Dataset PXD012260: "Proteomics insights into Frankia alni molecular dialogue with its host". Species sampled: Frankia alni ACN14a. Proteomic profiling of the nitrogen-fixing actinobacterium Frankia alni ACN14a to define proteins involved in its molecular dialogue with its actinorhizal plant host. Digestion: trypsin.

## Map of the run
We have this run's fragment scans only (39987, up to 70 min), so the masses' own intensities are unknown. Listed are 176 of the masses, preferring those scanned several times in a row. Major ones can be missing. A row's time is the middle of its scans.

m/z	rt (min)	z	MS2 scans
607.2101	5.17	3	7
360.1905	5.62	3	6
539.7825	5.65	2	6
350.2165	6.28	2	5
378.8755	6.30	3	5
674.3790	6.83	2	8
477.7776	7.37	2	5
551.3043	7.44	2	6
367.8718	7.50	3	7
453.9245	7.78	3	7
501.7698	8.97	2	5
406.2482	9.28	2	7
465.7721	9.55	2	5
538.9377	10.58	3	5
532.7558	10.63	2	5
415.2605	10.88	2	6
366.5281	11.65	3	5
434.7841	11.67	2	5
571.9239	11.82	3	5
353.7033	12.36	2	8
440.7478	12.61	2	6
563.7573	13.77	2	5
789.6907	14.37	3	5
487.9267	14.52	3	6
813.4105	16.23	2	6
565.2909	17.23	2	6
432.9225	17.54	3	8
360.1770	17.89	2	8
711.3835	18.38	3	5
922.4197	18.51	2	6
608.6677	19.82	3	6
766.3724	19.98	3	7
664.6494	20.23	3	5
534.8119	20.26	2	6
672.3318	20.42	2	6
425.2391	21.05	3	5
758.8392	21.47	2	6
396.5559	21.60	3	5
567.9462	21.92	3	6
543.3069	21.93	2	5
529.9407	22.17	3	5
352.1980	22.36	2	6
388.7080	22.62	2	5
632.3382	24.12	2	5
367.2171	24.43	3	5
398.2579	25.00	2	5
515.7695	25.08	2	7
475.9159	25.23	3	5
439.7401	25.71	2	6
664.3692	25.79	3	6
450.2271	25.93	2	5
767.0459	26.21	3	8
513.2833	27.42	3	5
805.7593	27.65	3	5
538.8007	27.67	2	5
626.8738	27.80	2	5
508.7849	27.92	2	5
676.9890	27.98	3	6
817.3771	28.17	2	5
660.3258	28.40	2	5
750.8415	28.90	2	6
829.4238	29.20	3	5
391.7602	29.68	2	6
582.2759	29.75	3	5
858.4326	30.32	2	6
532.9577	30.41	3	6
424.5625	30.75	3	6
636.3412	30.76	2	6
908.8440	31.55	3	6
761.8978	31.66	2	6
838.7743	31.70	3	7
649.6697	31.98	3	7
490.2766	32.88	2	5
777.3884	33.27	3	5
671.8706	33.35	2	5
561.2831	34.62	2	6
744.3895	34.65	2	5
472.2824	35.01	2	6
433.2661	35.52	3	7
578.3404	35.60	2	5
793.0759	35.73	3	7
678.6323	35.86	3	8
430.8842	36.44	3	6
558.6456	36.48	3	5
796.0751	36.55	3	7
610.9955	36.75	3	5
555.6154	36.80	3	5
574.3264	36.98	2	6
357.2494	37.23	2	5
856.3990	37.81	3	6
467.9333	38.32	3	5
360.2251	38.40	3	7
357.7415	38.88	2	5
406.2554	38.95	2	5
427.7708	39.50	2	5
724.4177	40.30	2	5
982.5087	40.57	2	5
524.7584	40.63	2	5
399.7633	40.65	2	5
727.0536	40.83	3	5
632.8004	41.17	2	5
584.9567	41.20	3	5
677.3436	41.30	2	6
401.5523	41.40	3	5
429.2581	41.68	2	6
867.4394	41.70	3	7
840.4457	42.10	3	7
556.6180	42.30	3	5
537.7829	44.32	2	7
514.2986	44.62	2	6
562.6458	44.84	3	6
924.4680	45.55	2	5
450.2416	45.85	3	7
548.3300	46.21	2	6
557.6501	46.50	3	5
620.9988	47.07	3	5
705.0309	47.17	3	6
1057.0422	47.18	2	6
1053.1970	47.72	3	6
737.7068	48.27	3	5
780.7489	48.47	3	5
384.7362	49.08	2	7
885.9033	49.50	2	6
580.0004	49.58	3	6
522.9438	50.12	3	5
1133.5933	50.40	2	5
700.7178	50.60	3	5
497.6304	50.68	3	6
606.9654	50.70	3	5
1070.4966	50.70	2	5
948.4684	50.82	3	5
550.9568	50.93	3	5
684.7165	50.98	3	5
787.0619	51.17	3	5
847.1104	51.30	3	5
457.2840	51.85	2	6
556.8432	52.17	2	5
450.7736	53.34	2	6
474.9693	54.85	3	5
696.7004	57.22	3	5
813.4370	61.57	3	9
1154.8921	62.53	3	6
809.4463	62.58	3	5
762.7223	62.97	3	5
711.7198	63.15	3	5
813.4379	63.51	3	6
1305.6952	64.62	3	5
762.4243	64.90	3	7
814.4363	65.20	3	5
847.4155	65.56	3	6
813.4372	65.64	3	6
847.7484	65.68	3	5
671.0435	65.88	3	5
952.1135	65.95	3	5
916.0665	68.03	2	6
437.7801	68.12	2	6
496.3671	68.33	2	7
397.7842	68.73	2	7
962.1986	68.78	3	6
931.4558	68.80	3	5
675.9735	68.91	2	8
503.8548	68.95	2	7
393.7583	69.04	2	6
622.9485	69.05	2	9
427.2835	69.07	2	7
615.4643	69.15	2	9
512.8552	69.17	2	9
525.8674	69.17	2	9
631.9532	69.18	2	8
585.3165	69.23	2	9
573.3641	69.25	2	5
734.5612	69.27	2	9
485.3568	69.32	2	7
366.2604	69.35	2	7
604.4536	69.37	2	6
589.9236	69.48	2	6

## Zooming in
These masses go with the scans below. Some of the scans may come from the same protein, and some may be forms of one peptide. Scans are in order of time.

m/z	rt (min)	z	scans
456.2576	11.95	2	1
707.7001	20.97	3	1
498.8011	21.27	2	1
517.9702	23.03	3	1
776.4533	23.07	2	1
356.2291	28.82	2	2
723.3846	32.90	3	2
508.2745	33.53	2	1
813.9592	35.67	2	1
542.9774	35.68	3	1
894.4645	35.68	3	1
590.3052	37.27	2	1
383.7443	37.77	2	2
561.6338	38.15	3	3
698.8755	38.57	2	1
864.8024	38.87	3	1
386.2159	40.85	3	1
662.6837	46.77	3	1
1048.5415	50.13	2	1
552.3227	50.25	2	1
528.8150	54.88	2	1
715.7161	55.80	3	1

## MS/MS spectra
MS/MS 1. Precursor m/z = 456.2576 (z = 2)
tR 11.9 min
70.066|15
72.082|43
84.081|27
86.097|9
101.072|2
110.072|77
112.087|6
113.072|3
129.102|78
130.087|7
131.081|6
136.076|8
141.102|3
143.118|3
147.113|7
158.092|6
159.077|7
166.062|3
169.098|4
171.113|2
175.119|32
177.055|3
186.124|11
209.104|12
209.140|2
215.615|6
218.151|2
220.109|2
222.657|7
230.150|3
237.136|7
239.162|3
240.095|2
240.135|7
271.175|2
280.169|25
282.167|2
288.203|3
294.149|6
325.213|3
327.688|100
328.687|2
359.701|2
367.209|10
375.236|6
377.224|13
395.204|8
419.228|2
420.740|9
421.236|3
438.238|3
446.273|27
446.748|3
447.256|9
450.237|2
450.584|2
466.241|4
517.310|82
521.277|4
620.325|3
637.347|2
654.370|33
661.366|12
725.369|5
Peak annotations: y1 175.12, y2 288.20, y3 375.24, y4 446.27, y5 517.31, y6 654.37, y6²⁺ 327.69, y7²⁺ 377.22, y8²⁺ 420.74, b2 159.08, b4 395.20, b5 466.24, y1-NH3 158.09, y2-NH3 271.18, y6-NH3 637.35, b3-H2O 240.14, a2 131.08, a3 230.15, a4 367.21, parent-H2O²⁺ 447.26, internal-HA 209.10, internal-VH-CO 209.14, internal-VH 237.14, immonium V 72.08, immonium L/I 86.10, immonium H 110.07, immonium R-NH3 112.09
Leading candidate: ASVHAASLR
Match confidence: confident
Other possibilities: none found
Protein: Quinone oxidoreductase (FRAAL6600, Q0RBG3)

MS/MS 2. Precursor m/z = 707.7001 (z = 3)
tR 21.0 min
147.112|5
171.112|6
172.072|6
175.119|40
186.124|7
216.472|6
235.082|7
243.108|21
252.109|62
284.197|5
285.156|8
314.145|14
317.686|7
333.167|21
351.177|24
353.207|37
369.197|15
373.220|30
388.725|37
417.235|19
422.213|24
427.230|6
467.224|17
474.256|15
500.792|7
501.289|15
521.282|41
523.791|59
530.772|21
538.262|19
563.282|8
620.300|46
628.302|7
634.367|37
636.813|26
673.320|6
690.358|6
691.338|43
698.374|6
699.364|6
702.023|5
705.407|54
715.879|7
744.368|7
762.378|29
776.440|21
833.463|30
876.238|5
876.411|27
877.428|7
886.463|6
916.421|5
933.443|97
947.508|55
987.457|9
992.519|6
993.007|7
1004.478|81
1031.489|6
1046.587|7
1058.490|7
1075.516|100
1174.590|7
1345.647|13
Peak annotations: y1 175.12, y3 369.20, y5 563.28, y6 620.30, y7 691.34, y8 762.38, y9 876.41, y10 933.44, y10²⁺ 467.22, y11 1004.48, y12 1075.52, y12²⁺ 538.26, y13 1174.59, y15 1345.65, y15²⁺ 673.32, y17²⁺ 744.37, y22²⁺ 992.52, b2 252.11, b3 351.18, b4 422.21, b5 521.28, b6 634.37, b6²⁺ 317.69, b7 705.41, b7²⁺ 353.21, b8 776.44, b8²⁺ 388.73, b9 833.46, b9²⁺ 417.24, b10 947.51, b10²⁺ 474.26, b11 1046.59, b11²⁺ 523.79, b16²⁺ 715.88, y10-NH3 916.42, y11-NH3 987.46, y12-NH3 1058.49, b2-NH3 235.08, b3-H2O 333.17, parent-NH3³⁺ 702.02, internal-VA 171.11, internal-GN 172.07, internal-AGN 243.11, internal-AVL 284.20, internal-NVA 285.16, internal-AAGN 314.15
Leading candidate: HNVAVLAAGNVAAGNAAGGHGHR
Match confidence: confident
Other possibilities: none found
Protein: ATP/GTP-binding protein (FRAAL2322, Q0RNB8)

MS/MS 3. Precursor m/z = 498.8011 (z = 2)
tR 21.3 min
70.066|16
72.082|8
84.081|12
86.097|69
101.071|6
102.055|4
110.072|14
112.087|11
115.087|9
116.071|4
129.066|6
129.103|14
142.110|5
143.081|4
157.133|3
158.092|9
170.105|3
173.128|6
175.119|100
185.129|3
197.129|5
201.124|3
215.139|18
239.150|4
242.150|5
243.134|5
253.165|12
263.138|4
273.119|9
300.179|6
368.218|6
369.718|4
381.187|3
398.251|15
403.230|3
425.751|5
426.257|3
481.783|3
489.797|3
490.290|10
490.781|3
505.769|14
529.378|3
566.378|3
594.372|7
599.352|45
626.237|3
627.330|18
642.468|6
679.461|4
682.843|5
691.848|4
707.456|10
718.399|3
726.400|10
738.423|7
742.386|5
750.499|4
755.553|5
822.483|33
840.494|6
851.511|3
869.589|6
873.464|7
Peak annotations: y1 175.12, y3 403.23, y5 599.35, y5²⁺ 300.18, b2 129.07, b3 242.15, b4 398.25, b6 594.37, b7 707.46, b8 822.48, y1-NH3 158.09, y2-NH3 273.12, y6-NH3 738.42, y6-NH3²⁺ 369.72, y7-NH3 851.51, y7-NH3²⁺ 426.26, b5-H2O²⁺ 239.15, a2 101.07, a6 566.38, a7 679.46, parent-H2O²⁺ 489.80, parent-NH3²⁺ 490.29, internal-AI-CO 157.13, internal-AI 185.13, internal-PV 197.13, immonium P 70.07, immonium V 72.08, immonium L/I 86.10, immonium R-NH3 112.09
Leading candidate: GAIRPVIDR
Match confidence: confident
Other possibilities: none found
Protein: Quinone oxidoreductase (FRAAL6600, Q0RBG3)

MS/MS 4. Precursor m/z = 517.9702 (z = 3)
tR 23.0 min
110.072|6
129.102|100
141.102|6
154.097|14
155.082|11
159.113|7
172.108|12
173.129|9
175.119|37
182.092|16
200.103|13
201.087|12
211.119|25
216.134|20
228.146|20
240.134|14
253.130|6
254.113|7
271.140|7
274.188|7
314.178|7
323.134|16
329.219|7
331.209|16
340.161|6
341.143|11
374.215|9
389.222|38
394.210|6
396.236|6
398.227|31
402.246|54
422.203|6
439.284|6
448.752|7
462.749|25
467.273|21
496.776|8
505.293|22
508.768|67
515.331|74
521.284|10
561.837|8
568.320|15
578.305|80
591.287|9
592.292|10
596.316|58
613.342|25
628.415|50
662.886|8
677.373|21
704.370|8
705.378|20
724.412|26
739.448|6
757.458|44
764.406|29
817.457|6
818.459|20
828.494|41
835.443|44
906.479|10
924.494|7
Peak annotations: y1 175.12, y2 274.19, y3 331.21, y4 402.25, y5 515.33, y6 628.42, y7 757.46, y8 828.49, y13²⁺ 662.89, b2 228.15, b4 396.24, b5 467.27, b6 596.32, b7 724.41, b8²⁺ 398.23, b9 924.49, b9²⁺ 462.75, y7-H2O 739.45, b2-NH3 211.12, b3-H2O²⁺ 154.10, b6-H2O 578.31, b8-H2O²⁺ 389.22, b9-H2O 906.48, a6 568.32, internal-AE 201.09, internal-PAA 240.13
Leading candidate: ARPAAEKAEIIAGVR
Match confidence: confident
Other possibilities: none found
Protein: Quinone oxidoreductase (FRAAL6600, Q0RBG3)

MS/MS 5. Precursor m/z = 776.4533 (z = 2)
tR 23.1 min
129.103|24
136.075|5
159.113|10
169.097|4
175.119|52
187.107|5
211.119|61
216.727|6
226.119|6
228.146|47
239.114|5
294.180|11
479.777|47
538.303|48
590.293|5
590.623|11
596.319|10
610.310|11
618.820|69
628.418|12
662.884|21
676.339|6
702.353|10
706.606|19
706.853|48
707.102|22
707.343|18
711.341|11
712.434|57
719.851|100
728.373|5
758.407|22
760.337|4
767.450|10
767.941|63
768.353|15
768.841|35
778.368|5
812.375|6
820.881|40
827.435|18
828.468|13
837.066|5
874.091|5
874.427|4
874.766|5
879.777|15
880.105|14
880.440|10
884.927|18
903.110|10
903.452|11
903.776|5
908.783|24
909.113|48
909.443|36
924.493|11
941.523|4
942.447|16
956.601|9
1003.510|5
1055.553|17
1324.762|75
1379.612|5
Same neutral mass as scan 4, at another charge and at about the same time. The peaks in common include that scan's b2, b6, b9, y1, y6 and y13²⁺.
Peak annotations: y1 175.12, y6 628.42, y13 1324.76, y13²⁺ 662.88, b2 228.15, b6 596.32, b9 924.49, b2-NH3 211.12, parent-H2O²⁺ 767.45, parent-NH3²⁺ 767.94
Leading candidate: ARPAAEKAEIIAGVR
Match confidence: probable
Other possibilities: none found
Protein: Quinone oxidoreductase (FRAAL6600, Q0RBG3)

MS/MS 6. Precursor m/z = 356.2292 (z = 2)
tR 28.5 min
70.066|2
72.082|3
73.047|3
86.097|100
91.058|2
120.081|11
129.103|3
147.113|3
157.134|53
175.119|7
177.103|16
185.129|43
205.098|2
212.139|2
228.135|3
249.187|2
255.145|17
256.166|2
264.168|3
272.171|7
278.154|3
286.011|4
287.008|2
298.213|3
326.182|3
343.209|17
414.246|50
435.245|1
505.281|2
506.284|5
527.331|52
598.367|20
Peak annotations: y1 175.12, y2 272.17, y3 343.21, y4 414.25, y5 527.33, y5²⁺ 264.17, y6 598.37, b2 185.13, b3 298.21, y2-NH3 255.15, y3-NH3 326.18, a2 157.13, internal-ALA 256.17, immonium P 70.07, immonium L/I 86.10
Leading candidate: LALAAPR
Match confidence: unlikely
Other possibilities: IALAAPR, unlikely; LAIAAPR, unlikely
Protein: ATP/GTP-binding protein (FRAAL2322, Q0RNB8)

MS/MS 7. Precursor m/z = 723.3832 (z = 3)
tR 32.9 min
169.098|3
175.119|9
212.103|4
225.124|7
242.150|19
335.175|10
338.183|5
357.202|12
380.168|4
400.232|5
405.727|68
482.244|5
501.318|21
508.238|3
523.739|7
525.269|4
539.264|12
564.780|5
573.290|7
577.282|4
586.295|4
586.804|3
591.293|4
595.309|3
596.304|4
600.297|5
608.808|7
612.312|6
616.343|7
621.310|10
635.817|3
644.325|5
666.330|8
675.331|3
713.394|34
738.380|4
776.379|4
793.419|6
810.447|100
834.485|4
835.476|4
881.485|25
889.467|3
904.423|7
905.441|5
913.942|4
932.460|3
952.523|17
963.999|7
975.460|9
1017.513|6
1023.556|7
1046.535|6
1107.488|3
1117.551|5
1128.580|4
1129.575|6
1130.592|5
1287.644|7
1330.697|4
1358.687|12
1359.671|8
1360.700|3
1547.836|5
Peak annotations: y1 175.12, y5 501.32, y6 616.34, y7 713.39, y7²⁺ 357.20, y8 810.45, y8²⁺ 405.73, y9 881.49, y10 952.52, y11 1023.56, y20²⁺ 964.00, b2 242.15, b6 621.31, b10 1017.51, b11²⁺ 573.29, b12²⁺ 608.81, b13 1287.64, b13²⁺ 644.33, b14 1358.69, b19²⁺ 905.44, y8-NH3 793.42, b2-NH3 225.12, b3-H2O 338.18, b11-NH3²⁺ 564.78, b12-NH3²⁺ 600.30, b13-NH3²⁺ 635.82, b20-NH3²⁺ 932.46, a14 1330.70, internal-AP 169.10, internal-NAGH 380.17, internal-PGLEQ 525.27, internal-PGLEQA 596.30
Leading candidate: LQNAGHPGLEQAAAPPDAAAIR
Match confidence: probable
Other possibilities: none found
Protein: ATP/GTP-binding protein (FRAAL2322, Q0RNB8)

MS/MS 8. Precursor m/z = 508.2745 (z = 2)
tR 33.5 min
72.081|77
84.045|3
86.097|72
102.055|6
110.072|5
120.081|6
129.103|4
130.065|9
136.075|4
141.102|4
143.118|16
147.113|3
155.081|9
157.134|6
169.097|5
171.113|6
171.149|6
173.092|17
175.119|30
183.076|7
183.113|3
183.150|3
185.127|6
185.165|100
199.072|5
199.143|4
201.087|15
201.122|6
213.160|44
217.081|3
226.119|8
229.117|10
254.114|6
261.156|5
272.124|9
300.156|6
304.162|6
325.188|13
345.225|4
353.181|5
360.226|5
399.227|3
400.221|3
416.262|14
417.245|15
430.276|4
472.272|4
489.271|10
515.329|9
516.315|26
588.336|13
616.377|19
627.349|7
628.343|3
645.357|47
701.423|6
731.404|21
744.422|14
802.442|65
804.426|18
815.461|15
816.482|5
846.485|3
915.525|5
Peak annotations: y1 175.12, y2 304.16, y3 417.25, y4 516.32, y5 645.36, y6 744.42, y7 815.46, b2 201.09, b3 272.12, y3-NH3 400.22, y5-H2O 627.35, y7-H2O²⁺ 399.23, b2-H2O 183.08, b3-H2O 254.11, b4-H2O 353.18, a1 102.06, a2 173.09, internal-AV-CO 143.12, internal-AV 171.11, internal-VE-CO 201.12, internal-VE 229.12, internal-AVE 300.16, immonium V 72.08, immonium E-H2O 84.05, immonium L/I 86.10
Leading candidate: EAAVEVLER
Match confidence: confident
Other possibilities: none found
Protein: ATP/GTP-binding protein (FRAAL2322, Q0RNB8)
Likely interfering peptide: VLADTVAAVR [z=2] - b2 213.16, y3 345.23, y4 416.26, y5 515.33, y6 616.38, y7 731.40, y8 802.44, y9 915.53

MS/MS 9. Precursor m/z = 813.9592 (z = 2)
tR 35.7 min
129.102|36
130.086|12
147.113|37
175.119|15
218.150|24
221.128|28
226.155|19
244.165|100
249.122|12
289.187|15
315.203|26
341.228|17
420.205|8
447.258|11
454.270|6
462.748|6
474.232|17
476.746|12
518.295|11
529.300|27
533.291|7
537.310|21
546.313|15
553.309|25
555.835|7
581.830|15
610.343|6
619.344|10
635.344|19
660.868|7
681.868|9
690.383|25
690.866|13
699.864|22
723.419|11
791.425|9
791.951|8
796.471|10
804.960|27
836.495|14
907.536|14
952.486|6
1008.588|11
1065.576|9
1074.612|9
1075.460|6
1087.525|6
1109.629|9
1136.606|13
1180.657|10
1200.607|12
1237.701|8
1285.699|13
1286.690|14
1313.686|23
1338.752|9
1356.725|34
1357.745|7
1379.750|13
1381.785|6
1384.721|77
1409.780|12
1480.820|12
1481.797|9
Peak annotations: y1 147.11, y2 218.15, y3 289.19, y5 447.26, y6 518.30, y7 619.34, y9 791.43, y12 1074.61, y14 1286.69, b3 341.23, b5 553.31, b7 723.42, b8 836.50, b9 907.54, b9²⁺ 454.27, b10 1008.59, b11 1109.63, b12 1180.66, b13 1237.70, b14 1338.75, b15 1409.78, b16 1480.82, y1-H2O 129.10, y1-NH3 130.09, y12-NH3²⁺ 529.30, y14-NH3²⁺ 635.34, b11-H2O²⁺ 546.31, b12-H2O²⁺ 581.83, b13-H2O²⁺ 610.34, b14-H2O²⁺ 660.87, a15 1381.79, parent-H2O²⁺ 804.96
Leading candidate: ALRPDAVIATTAGTAAK
Match confidence: confident
Other possibilities: none found
Protein: Quinone oxidoreductase (FRAAL6600, Q0RBG3)
Likely interfering peptide: TFPGDRPTNTLLAPK [z=2] - y2 244.17, b2 249.12, y3 315.20, b11 1200.61, b12 1313.69, b13 1384.72

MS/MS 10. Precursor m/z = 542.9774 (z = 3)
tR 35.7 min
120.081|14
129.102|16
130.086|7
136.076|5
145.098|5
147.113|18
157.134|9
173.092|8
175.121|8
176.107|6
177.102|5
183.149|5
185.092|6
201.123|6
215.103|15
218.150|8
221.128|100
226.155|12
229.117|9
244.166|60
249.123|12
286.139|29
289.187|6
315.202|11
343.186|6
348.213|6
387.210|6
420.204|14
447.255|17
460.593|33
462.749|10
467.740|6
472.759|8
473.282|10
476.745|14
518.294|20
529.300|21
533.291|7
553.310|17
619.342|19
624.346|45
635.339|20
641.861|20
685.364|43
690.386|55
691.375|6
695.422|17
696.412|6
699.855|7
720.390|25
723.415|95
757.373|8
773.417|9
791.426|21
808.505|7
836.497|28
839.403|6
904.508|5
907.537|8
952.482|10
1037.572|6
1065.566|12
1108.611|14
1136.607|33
Same neutral mass as scan 9, at another charge and at about the same time. The peaks in common include scan 9's b9, y1, y2, y3, y5, y6, y7 and y9.
Peak annotations: y1 147.11, y2 218.15, y3 289.19, y3²⁺ 145.10, y5 447.26, y6 518.29, y7 619.34, y8 720.39, y9 791.43, y10 904.51, b5 553.31, b6 624.35, b7 723.42, b8 836.50, b9 907.54, y1-H2O 129.10, y1-NH3 130.09, y2-NH3 201.12, y9-H2O 773.42, y9-H2O²⁺ 387.21, y12-NH3²⁺ 529.30, y14-NH3²⁺ 635.34, a2 157.13, a7 695.42, a8 808.51, internal-DAV 286.14
Leading candidate: ALRPDAVIATTAGTAAK
Match confidence: confident
Other possibilities: none found
Protein: Quinone oxidoreductase (FRAAL6600, Q0RBG3)

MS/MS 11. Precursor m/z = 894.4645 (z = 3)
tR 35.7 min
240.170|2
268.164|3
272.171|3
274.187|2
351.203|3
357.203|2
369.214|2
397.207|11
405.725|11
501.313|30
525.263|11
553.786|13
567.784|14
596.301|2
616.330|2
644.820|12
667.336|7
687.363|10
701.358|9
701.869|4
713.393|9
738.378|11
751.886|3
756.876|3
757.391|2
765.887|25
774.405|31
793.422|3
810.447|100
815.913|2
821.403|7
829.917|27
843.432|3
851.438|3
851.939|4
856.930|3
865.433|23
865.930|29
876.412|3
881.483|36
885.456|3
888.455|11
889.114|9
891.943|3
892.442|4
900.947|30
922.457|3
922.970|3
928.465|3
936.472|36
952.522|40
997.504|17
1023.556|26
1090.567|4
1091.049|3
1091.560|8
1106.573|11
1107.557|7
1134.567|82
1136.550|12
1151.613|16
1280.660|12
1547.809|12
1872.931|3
Relative to scan 7, the neutral mass is about 513.24 Da heavier. Shared peaks include that scan's y6, y7, y7²⁺, y8, y8²⁺, y9, y10 and y11. Shifted by that mass, divided by the ion's charge: that scan's b6 to 1134.57 (b10 here), b11²⁺ to 829.92 (b15²⁺ here), b12²⁺ to 865.43 (b16²⁺ here), b13²⁺ to 900.95 (b17²⁺ here).
Peak annotations: y5 501.31, y6 616.33, y7 713.39, y7²⁺ 357.20, y8 810.45, y8²⁺ 405.73, y9 881.48, y10 952.52, y11 1023.56, y12 1151.61, y13 1280.66, y16 1547.81, y16²⁺ 774.41, b9 997.50, b10 1134.57, b10²⁺ 567.78, b12²⁺ 644.82, b13²⁺ 701.36, b14²⁺ 765.89, b15²⁺ 829.92, b16²⁺ 865.43, b17²⁺ 900.95, b18²⁺ 936.47, b21²⁺ 1091.05, y8-NH3 793.42, y8-NH3²⁺ 397.21, b6-NH3 738.38, b7-H2O 851.44, b8-H2O 922.46, b14-H2O²⁺ 756.88, b15-NH3²⁺ 821.40, b16-NH3²⁺ 856.93, b17-H2O²⁺ 891.94, b17-NH3²⁺ 892.44, a10 1106.57, parent-H2O³⁺ 888.46, internal-PGL 268.16, internal-PGLEQ 525.26, internal-PGLEQA 596.30, b16²⁺ iso1 865.93
Leading candidate: EIDRLQNAGHPGLEQAAAPPDAAAIR
Match confidence: probable
Other possibilities: none found
Protein: ATP/GTP-binding protein (FRAAL2322, Q0RNB8)

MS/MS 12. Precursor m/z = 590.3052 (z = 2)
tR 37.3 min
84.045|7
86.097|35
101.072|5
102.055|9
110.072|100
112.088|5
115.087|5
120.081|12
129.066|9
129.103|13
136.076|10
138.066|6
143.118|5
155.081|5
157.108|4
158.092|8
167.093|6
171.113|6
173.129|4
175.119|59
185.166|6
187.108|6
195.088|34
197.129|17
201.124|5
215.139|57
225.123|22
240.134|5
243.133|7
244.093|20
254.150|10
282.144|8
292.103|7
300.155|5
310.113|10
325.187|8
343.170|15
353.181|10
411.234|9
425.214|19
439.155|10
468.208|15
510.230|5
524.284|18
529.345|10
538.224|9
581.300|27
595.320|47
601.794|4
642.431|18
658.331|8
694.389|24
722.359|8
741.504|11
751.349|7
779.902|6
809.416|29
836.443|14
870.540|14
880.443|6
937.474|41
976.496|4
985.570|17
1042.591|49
Peak annotations: y1 175.12, y3 425.21, y4 524.28, y5 595.32, y6 694.39, y7 809.42, y9 937.47, b2 243.13, b3 300.16, y1-H2O 157.11, y1-NH3 158.09, b2-H2O 225.12, b3-H2O 282.14, b4-H2O 353.18, b5-H2O 468.21, a1 102.06, a2 215.14, parent-H2O²⁺ 581.30, internal-GA-CO 101.07, internal-GA 129.07, internal-LG-CO 143.12, internal-LG 171.11, internal-VS 187.11, internal-GAD 244.09, immonium E-H2O 84.05, immonium L/I 86.10, immonium R-NH3 112.09, immonium Y 136.08
Leading candidate: ELGADVAVSYR
Match confidence: confident
Other possibilities: none found
Protein: Quinone oxidoreductase (FRAAL6600, Q0RBG3)
Likely interfering peptide: HGDEVIAVLAR [z=2] - b2 195.09, b3 310.11, b4 439.16, y5 529.35, b5 538.22, y6 642.43, y8 870.54, y9 985.57, y10 1042.59

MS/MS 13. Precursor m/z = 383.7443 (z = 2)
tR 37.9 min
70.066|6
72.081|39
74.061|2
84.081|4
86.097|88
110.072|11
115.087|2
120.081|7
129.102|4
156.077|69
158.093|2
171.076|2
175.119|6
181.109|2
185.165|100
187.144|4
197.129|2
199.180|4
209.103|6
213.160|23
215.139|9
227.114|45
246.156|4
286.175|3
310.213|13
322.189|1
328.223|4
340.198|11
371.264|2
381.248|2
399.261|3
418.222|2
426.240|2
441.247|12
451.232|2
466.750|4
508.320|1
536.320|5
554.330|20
Peak annotations: y1 156.08, y2 227.11, y3 340.20, y4 441.25, y5 554.33, b2 213.16, y2-H2O 209.10, y3-H2O 322.19, y5-H2O 536.32, a2 185.17, internal-LT-CO 187.14, internal-LT-H2O 197.13, internal-LT 215.14, internal-TIA 286.18, internal-ILT-H2O 310.21, internal-ILT 328.22, internal-LTIA 399.26, immonium V 72.08, immonium T 74.06, immonium L/I 86.10, immonium H 110.07
Leading candidate: VILTIAH
Match confidence: confident
Other possibilities: none found
Protein: Quinone oxidoreductase (FRAAL6600, Q0RBG3)

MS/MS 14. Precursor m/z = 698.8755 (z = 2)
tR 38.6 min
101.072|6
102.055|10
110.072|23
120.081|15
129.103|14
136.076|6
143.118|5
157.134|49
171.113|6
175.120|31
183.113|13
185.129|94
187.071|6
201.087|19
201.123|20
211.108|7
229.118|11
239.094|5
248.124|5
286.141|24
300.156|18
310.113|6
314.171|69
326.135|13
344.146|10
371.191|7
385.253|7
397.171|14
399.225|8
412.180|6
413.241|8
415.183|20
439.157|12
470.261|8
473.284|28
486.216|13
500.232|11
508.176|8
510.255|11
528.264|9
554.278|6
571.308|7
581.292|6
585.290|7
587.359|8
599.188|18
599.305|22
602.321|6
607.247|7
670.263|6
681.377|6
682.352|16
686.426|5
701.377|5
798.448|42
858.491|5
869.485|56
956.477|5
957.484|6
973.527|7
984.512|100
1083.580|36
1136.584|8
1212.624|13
Peak annotations: y1 175.12, y4 473.28, y5 602.32, y7 798.45, y8 869.49, y9 984.51, y10 1083.58, y11 1212.62, b2 185.13, b3 314.17, b4 413.24, b5 528.26, b6 599.31, y6-NH3 682.35, b5-H2O 510.26, b6-H2O 581.29, a2 157.13, a6 571.31, internal-AV-CO 143.12, internal-AV 171.11, internal-DA 187.07, internal-AE 201.09, internal-EV-CO 201.12, internal-EV-H2O 211.11, internal-EV 229.12, internal-VDA 286.14, internal-AEV 300.16, internal-EVD-H2O 326.14, internal-EVD 344.15, internal-AEVD 415.18, immonium Q 101.07, immonium E 102.06
Leading candidate: LAEVDAVPEGQLR
Match confidence: confident
Other possibilities: none found
Protein: ATP/GTP-binding protein (FRAAL2322, Q0RNB8)

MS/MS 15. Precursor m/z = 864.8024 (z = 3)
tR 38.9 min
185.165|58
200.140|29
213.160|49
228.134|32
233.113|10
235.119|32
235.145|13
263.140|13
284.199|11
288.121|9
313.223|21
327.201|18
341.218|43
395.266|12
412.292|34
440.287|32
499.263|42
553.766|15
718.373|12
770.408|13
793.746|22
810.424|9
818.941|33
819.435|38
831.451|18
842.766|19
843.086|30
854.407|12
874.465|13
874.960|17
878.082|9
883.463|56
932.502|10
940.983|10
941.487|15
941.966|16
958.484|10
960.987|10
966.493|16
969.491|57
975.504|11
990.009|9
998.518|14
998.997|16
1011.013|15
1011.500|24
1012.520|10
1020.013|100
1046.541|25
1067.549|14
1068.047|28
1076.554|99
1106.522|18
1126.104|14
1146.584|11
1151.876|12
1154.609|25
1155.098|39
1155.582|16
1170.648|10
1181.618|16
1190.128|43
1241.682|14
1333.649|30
Peak annotations: y13²⁺ 770.41, y14²⁺ 818.94, y15²⁺ 883.46, y16²⁺ 940.98, y17²⁺ 969.49, y18²⁺ 1020.01, y19²⁺ 1076.55, y20²⁺ 1126.10, y21²⁺ 1154.61, y22²⁺ 1190.13, y22³⁺ 793.75, b2 213.16, b3 284.20, b4 341.22, b5 440.29, y14-NH3²⁺ 810.42, y15-H2O²⁺ 874.47, y15-NH3²⁺ 874.96, y17-NH3²⁺ 960.99, y18-H2O²⁺ 1011.01, y18-NH3²⁺ 1011.50, y19-H2O²⁺ 1067.55, y19-NH3²⁺ 1068.05, y22-NH3²⁺ 1181.62, a2 185.17, a4 313.22, a5 412.29, internal-AGV 228.13, y16²⁺ iso1 941.49
Leading candidate: VLAGVITGDEPLSTRPVPAEERER selected as M+1
Match confidence: probable
Other possibilities: none found
Protein: ATP/GTP-binding protein (FRAAL2322, Q0RNB8)

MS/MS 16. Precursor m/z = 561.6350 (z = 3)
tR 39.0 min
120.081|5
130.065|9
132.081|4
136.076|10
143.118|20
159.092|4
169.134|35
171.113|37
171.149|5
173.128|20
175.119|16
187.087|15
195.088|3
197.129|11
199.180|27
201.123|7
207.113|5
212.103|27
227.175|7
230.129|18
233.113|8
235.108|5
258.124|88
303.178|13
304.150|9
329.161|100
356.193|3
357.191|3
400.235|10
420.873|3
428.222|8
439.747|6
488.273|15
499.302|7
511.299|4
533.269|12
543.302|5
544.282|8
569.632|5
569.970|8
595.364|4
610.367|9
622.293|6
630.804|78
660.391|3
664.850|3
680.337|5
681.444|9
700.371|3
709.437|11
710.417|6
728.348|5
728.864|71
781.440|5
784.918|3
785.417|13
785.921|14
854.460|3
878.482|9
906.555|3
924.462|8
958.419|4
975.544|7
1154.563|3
Peak annotations: y1 175.12, y2 303.18, y4 533.27, y10²⁺ 630.80, y11²⁺ 680.34, y12²⁺ 728.86, b2 227.18, b8 906.56, y10-NH3²⁺ 622.29, a2 199.18
Leading candidate: ILPVPMRVEDTEQR
Match confidence: confident
Other possibilities: none found
Protein: ATP/GTP-binding protein (FRAAL2322, Q0RNB8)

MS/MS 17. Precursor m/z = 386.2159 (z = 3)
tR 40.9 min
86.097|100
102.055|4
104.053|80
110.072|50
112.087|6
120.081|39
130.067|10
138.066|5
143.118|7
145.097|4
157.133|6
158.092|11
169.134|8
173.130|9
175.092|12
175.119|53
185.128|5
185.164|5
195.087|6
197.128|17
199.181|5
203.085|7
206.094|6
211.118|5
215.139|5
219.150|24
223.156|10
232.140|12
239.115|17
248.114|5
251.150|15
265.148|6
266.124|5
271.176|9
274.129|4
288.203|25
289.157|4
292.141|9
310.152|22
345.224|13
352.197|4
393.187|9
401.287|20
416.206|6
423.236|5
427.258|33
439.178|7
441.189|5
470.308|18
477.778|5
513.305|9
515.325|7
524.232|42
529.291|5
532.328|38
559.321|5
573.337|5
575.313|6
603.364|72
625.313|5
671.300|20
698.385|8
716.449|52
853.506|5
Peak annotations: y1 175.12, y2 288.20, y3 401.29, y4 532.33, y5 603.36, y6 716.45, y7 853.51, y7²⁺ 427.26, y8²⁺ 477.78, y9²⁺ 513.31, b2 203.09, b4 441.19, b6 625.31, y1-NH3 158.09, y2-NH3 271.18, a2 175.09, internal-LA-CO 157.13, internal-LA 185.13, internal-TH-CO 211.12, internal-HL-CO 223.16, internal-TH 239.12, internal-HL 251.15, internal-ATH-H2O 292.14, internal-ATH 310.15, internal-THL 352.20, internal-ATHL 423.24, immonium L/I 86.10, immonium M 104.05, immonium H 110.07, immonium R-NH3 112.09
Leading candidate: MATHLAMLLR
Match confidence: confident
Other possibilities: none found
Protein: ATP/GTP-binding protein (FRAAL2322, Q0RNB8)

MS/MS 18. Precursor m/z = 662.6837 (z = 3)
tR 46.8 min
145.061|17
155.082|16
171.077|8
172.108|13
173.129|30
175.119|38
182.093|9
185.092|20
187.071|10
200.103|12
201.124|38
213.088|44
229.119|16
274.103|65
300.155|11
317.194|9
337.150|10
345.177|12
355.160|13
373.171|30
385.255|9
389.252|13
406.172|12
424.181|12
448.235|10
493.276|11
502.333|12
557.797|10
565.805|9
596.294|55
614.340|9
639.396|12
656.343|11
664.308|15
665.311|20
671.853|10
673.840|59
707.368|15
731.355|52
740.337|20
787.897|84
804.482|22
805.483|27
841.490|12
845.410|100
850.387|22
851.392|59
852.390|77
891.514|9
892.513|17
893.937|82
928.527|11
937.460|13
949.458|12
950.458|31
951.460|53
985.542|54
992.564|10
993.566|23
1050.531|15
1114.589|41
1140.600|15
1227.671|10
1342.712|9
Peak annotations: y1 175.12, y3 389.25, y4 502.33, y5 639.40, y7 841.49, y8 928.53, y9 985.54, y9²⁺ 493.28, y10 1114.59, y10²⁺ 557.80, y11 1227.67, y11²⁺ 614.34, y12²⁺ 671.85, y13²⁺ 707.37, b2 200.10, b2-H2O 182.09, b4-NH3 355.16, a2 172.11, parent-H2O³⁺ 656.34, internal-EGS 274.10, internal-LAD 300.16
Leading candidate: QAATSLADIEGSTTHLTLR selected as M+1
Match confidence: confident
Other possibilities: none found
Protein: ATP/GTP-binding protein (FRAAL2322, Q0RNB8)

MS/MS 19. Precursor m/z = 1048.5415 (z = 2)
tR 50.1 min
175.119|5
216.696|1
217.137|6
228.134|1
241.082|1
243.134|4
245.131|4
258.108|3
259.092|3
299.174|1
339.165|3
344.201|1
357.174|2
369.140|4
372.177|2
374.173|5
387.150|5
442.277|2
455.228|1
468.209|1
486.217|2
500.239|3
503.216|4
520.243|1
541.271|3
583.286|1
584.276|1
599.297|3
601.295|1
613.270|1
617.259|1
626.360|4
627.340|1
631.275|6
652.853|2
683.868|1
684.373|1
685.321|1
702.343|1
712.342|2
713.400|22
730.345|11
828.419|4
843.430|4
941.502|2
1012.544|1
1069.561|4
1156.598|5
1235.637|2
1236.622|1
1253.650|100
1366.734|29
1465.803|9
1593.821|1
Peak annotations: y1 175.12, y4 442.28, y6 626.36, y7 713.40, y8 828.42, y9 941.50, y10 1012.54, y11 1069.56, y12 1156.60, y13 1253.65, y14 1366.73, y14²⁺ 683.87, y15 1465.80, b2 245.13, b3 374.17, b4 503.22, b5 631.28, b6 730.35, b7 843.43, y13-H2O 1235.64, y13-NH3 1236.62, b5-H2O 613.27, b6-H2O 712.34, a2 217.14, internal-QV 228.13, internal-EE-H2O 241.08, internal-LE 243.13, internal-EQ 258.11, internal-EE 259.09, internal-EEQ-H2O 369.14, internal-LEE 372.18, internal-EEQ 387.15, internal-EEQV 486.22, internal-LEEQ 500.24, y14²⁺ iso1 684.37
Leading candidate: MLEEQVLPSGAIDSPSPAVR
Match confidence: confident
Other possibilities: none found
Protein: ATP/GTP-binding protein (FRAAL2322, Q0RNB8)

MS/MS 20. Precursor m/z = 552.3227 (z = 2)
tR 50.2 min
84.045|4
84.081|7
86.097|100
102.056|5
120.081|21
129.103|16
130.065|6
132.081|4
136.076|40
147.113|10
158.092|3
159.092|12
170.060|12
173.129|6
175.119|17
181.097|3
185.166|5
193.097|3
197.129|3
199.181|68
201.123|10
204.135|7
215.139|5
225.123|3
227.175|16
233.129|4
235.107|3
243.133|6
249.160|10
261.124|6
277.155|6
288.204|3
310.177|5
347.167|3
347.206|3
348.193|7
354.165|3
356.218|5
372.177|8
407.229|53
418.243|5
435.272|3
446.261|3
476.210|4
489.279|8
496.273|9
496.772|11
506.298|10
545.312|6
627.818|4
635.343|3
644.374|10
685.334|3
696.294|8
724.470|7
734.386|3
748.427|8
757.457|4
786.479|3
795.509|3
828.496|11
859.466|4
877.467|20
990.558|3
Peak annotations: y1 147.11, y2 310.18, y3 407.23, y4 506.30, y5 635.34, y6 748.43, y7 877.47, y8 990.56, b2 227.18, b3 356.22, y1-H2O 129.10, a2 199.18, internal-VP 197.13, internal-IE-CO 215.14, internal-IE-H2O 225.12, internal-PY-CO 233.13, internal-IE 243.13, internal-PY 261.12, internal-ELE-H2O 354.17, internal-ELE 372.18, immonium E-H2O 84.05, immonium K-NH3 84.08, immonium L/I 86.10, immonium E 102.06, immonium Y 136.08
Leading candidate: LIELEVPYK
Match confidence: confident
Other possibilities: none found
Protein: ATP/GTP-binding protein (FRAAL2322, Q0RNB8)

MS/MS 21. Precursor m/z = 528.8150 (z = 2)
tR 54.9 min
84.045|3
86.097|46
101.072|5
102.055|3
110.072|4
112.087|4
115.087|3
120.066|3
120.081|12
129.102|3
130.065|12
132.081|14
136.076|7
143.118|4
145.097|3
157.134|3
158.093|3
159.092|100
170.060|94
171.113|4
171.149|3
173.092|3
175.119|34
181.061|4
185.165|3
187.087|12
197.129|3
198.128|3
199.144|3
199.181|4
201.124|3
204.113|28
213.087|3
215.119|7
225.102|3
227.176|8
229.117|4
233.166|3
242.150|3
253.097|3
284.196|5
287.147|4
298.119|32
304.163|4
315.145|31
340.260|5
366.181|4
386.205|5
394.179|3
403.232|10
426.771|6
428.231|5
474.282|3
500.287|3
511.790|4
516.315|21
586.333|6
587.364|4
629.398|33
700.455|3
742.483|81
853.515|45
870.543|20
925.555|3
Peak annotations: y1 175.12, y2 304.16, y3 403.23, y4 516.32, y5 629.40, y6 742.48, y7 870.54, b2 315.15, b3 428.23, y1-NH3 158.09, y3-NH3 386.21, y7-NH3 853.52, y7-H2O²⁺ 426.77, b2-NH3 298.12, a2 287.15, internal-LL-CO 199.18, internal-VE-CO 201.12, internal-LL 227.18, internal-VE 229.12, internal-QL 242.15, internal-LLL 340.26, immonium E-H2O 84.05, immonium L/I 86.10, immonium Q 101.07, immonium E 102.06, immonium R-NH3 112.09, immonium W 159.09
Leading candidate: WQLLLVER
Match confidence: confident
Other possibilities: none found
Protein: ATP/GTP-binding protein (FRAAL2322, Q0RNB8)

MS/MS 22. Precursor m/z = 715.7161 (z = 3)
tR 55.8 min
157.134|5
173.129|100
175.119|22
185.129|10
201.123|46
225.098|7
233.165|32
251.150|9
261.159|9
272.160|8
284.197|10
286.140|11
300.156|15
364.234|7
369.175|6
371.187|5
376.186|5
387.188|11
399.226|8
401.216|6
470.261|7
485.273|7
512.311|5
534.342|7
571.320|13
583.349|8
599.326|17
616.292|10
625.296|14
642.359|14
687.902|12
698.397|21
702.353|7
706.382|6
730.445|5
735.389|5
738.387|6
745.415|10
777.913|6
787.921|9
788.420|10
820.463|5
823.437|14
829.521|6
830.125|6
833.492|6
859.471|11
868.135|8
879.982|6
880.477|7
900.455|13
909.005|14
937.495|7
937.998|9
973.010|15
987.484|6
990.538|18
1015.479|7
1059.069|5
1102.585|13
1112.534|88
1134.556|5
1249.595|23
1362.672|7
Peak annotations: y1 175.12, y5 599.33, y6 698.40, y8 900.46, y9 1015.48, y10 1112.53, y11 1249.60, y11²⁺ 625.30, y12 1362.67, y13²⁺ 738.39, y14²⁺ 787.92, y15²⁺ 823.44, y16²⁺ 879.98, y17²⁺ 937.50, y18²⁺ 973.01, b2 201.12, b3 272.16, b4 387.19, y11-H2O²⁺ 616.29, b4-H2O 369.18, a2 173.13, internal-LA-CO 157.13, internal-LA 185.13, internal-LH 251.15, internal-LAV 284.20, internal-LAD 300.16, internal-LLH 364.23, internal-DLAV 399.23, y14²⁺ iso1 788.42, y16²⁺ iso1 880.48, y17²⁺ iso1 938.00
Leading candidate: SLADLAVLLHPDSDVPQAQR
Match confidence: confident
Other possibilities: none found
Protein: ATP/GTP-binding protein (FRAAL2322, Q0RNB8)

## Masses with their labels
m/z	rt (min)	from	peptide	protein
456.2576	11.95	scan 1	ASVHAASLR	Quinone oxidoreductase (Q0RBG3)
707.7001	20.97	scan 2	HNVAVLAAGNVAAGNAAGGHGHR	ATP/GTP-binding protein (Q0RNB8)
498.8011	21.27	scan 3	GAIRPVIDR	Quinone oxidoreductase (Q0RBG3)
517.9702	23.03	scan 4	ARPAAEKAEIIAGVR	Quinone oxidoreductase (Q0RBG3)
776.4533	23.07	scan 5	ARPAAEKAEIIAGVR	Quinone oxidoreductase (Q0RBG3)
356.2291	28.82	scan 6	LALAAPR (I or L uncertain)	ATP/GTP-binding protein (Q0RNB8)
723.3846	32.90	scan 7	LQNAGHPGLEQAAAPPDAAAIR	ATP/GTP-binding protein (Q0RNB8)
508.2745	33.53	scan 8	EAAVEVLER	ATP/GTP-binding protein (Q0RNB8)
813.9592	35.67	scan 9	ALRPDAVIATTAGTAAK	Quinone oxidoreductase (Q0RBG3)
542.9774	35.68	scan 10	ALRPDAVIATTAGTAAK	Quinone oxidoreductase (Q0RBG3)
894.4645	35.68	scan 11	EIDRLQNAGHPGLEQAAAPPDAAAIR	ATP/GTP-binding protein (Q0RNB8)
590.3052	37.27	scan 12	ELGADVAVSYR	Quinone oxidoreductase (Q0RBG3)
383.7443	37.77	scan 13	VILTIAH	Quinone oxidoreductase (Q0RBG3)
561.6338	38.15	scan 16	ILPVPMRVEDTEQR	ATP/GTP-binding protein (Q0RNB8)
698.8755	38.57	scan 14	LAEVDAVPEGQLR	ATP/GTP-binding protein (Q0RNB8)
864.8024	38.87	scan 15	VLAGVITGDEPLSTRPVPAEERER selected as M+1	ATP/GTP-binding protein (Q0RNB8)
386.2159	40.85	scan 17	MATHLAMLLR	ATP/GTP-binding protein (Q0RNB8)
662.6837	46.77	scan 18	QAATSLADIEGSTTHLTLR selected as M+1	ATP/GTP-binding protein (Q0RNB8)
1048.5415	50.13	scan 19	MLEEQVLPSGAIDSPSPAVR	ATP/GTP-binding protein (Q0RNB8)
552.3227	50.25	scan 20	LIELEVPYK	ATP/GTP-binding protein (Q0RNB8)
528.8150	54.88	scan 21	WQLLLVER	ATP/GTP-binding protein (Q0RNB8)
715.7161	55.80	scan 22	SLADLAVLLHPDSDVPQAQR	ATP/GTP-binding protein (Q0RNB8)

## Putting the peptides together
- Scans 1, 3, 4, 5, 9, 10, 12 and 13: 6 peptides of Quinone oxidoreductase (FRAAL6600, Q0RBG3). These scans cover residues 144-160, 166-176, 241-264, 274-282 and 305-311 of its 311 residues.
- Scans 2, 6, 7, 8, 11, 14, 15, 16, 17, 18, 19, 20, 21 and 22: 14 peptides of ATP/GTP-binding protein (FRAAL2322, Q0RNB8). These scans cover residues 112-137, 266-279, 311-319, 347-370, 495-503, 607-626, 843-855, 860-867, 887-893, 905-924, 968-977, 1117-1135 and 1306-1328 of its 1337 residues.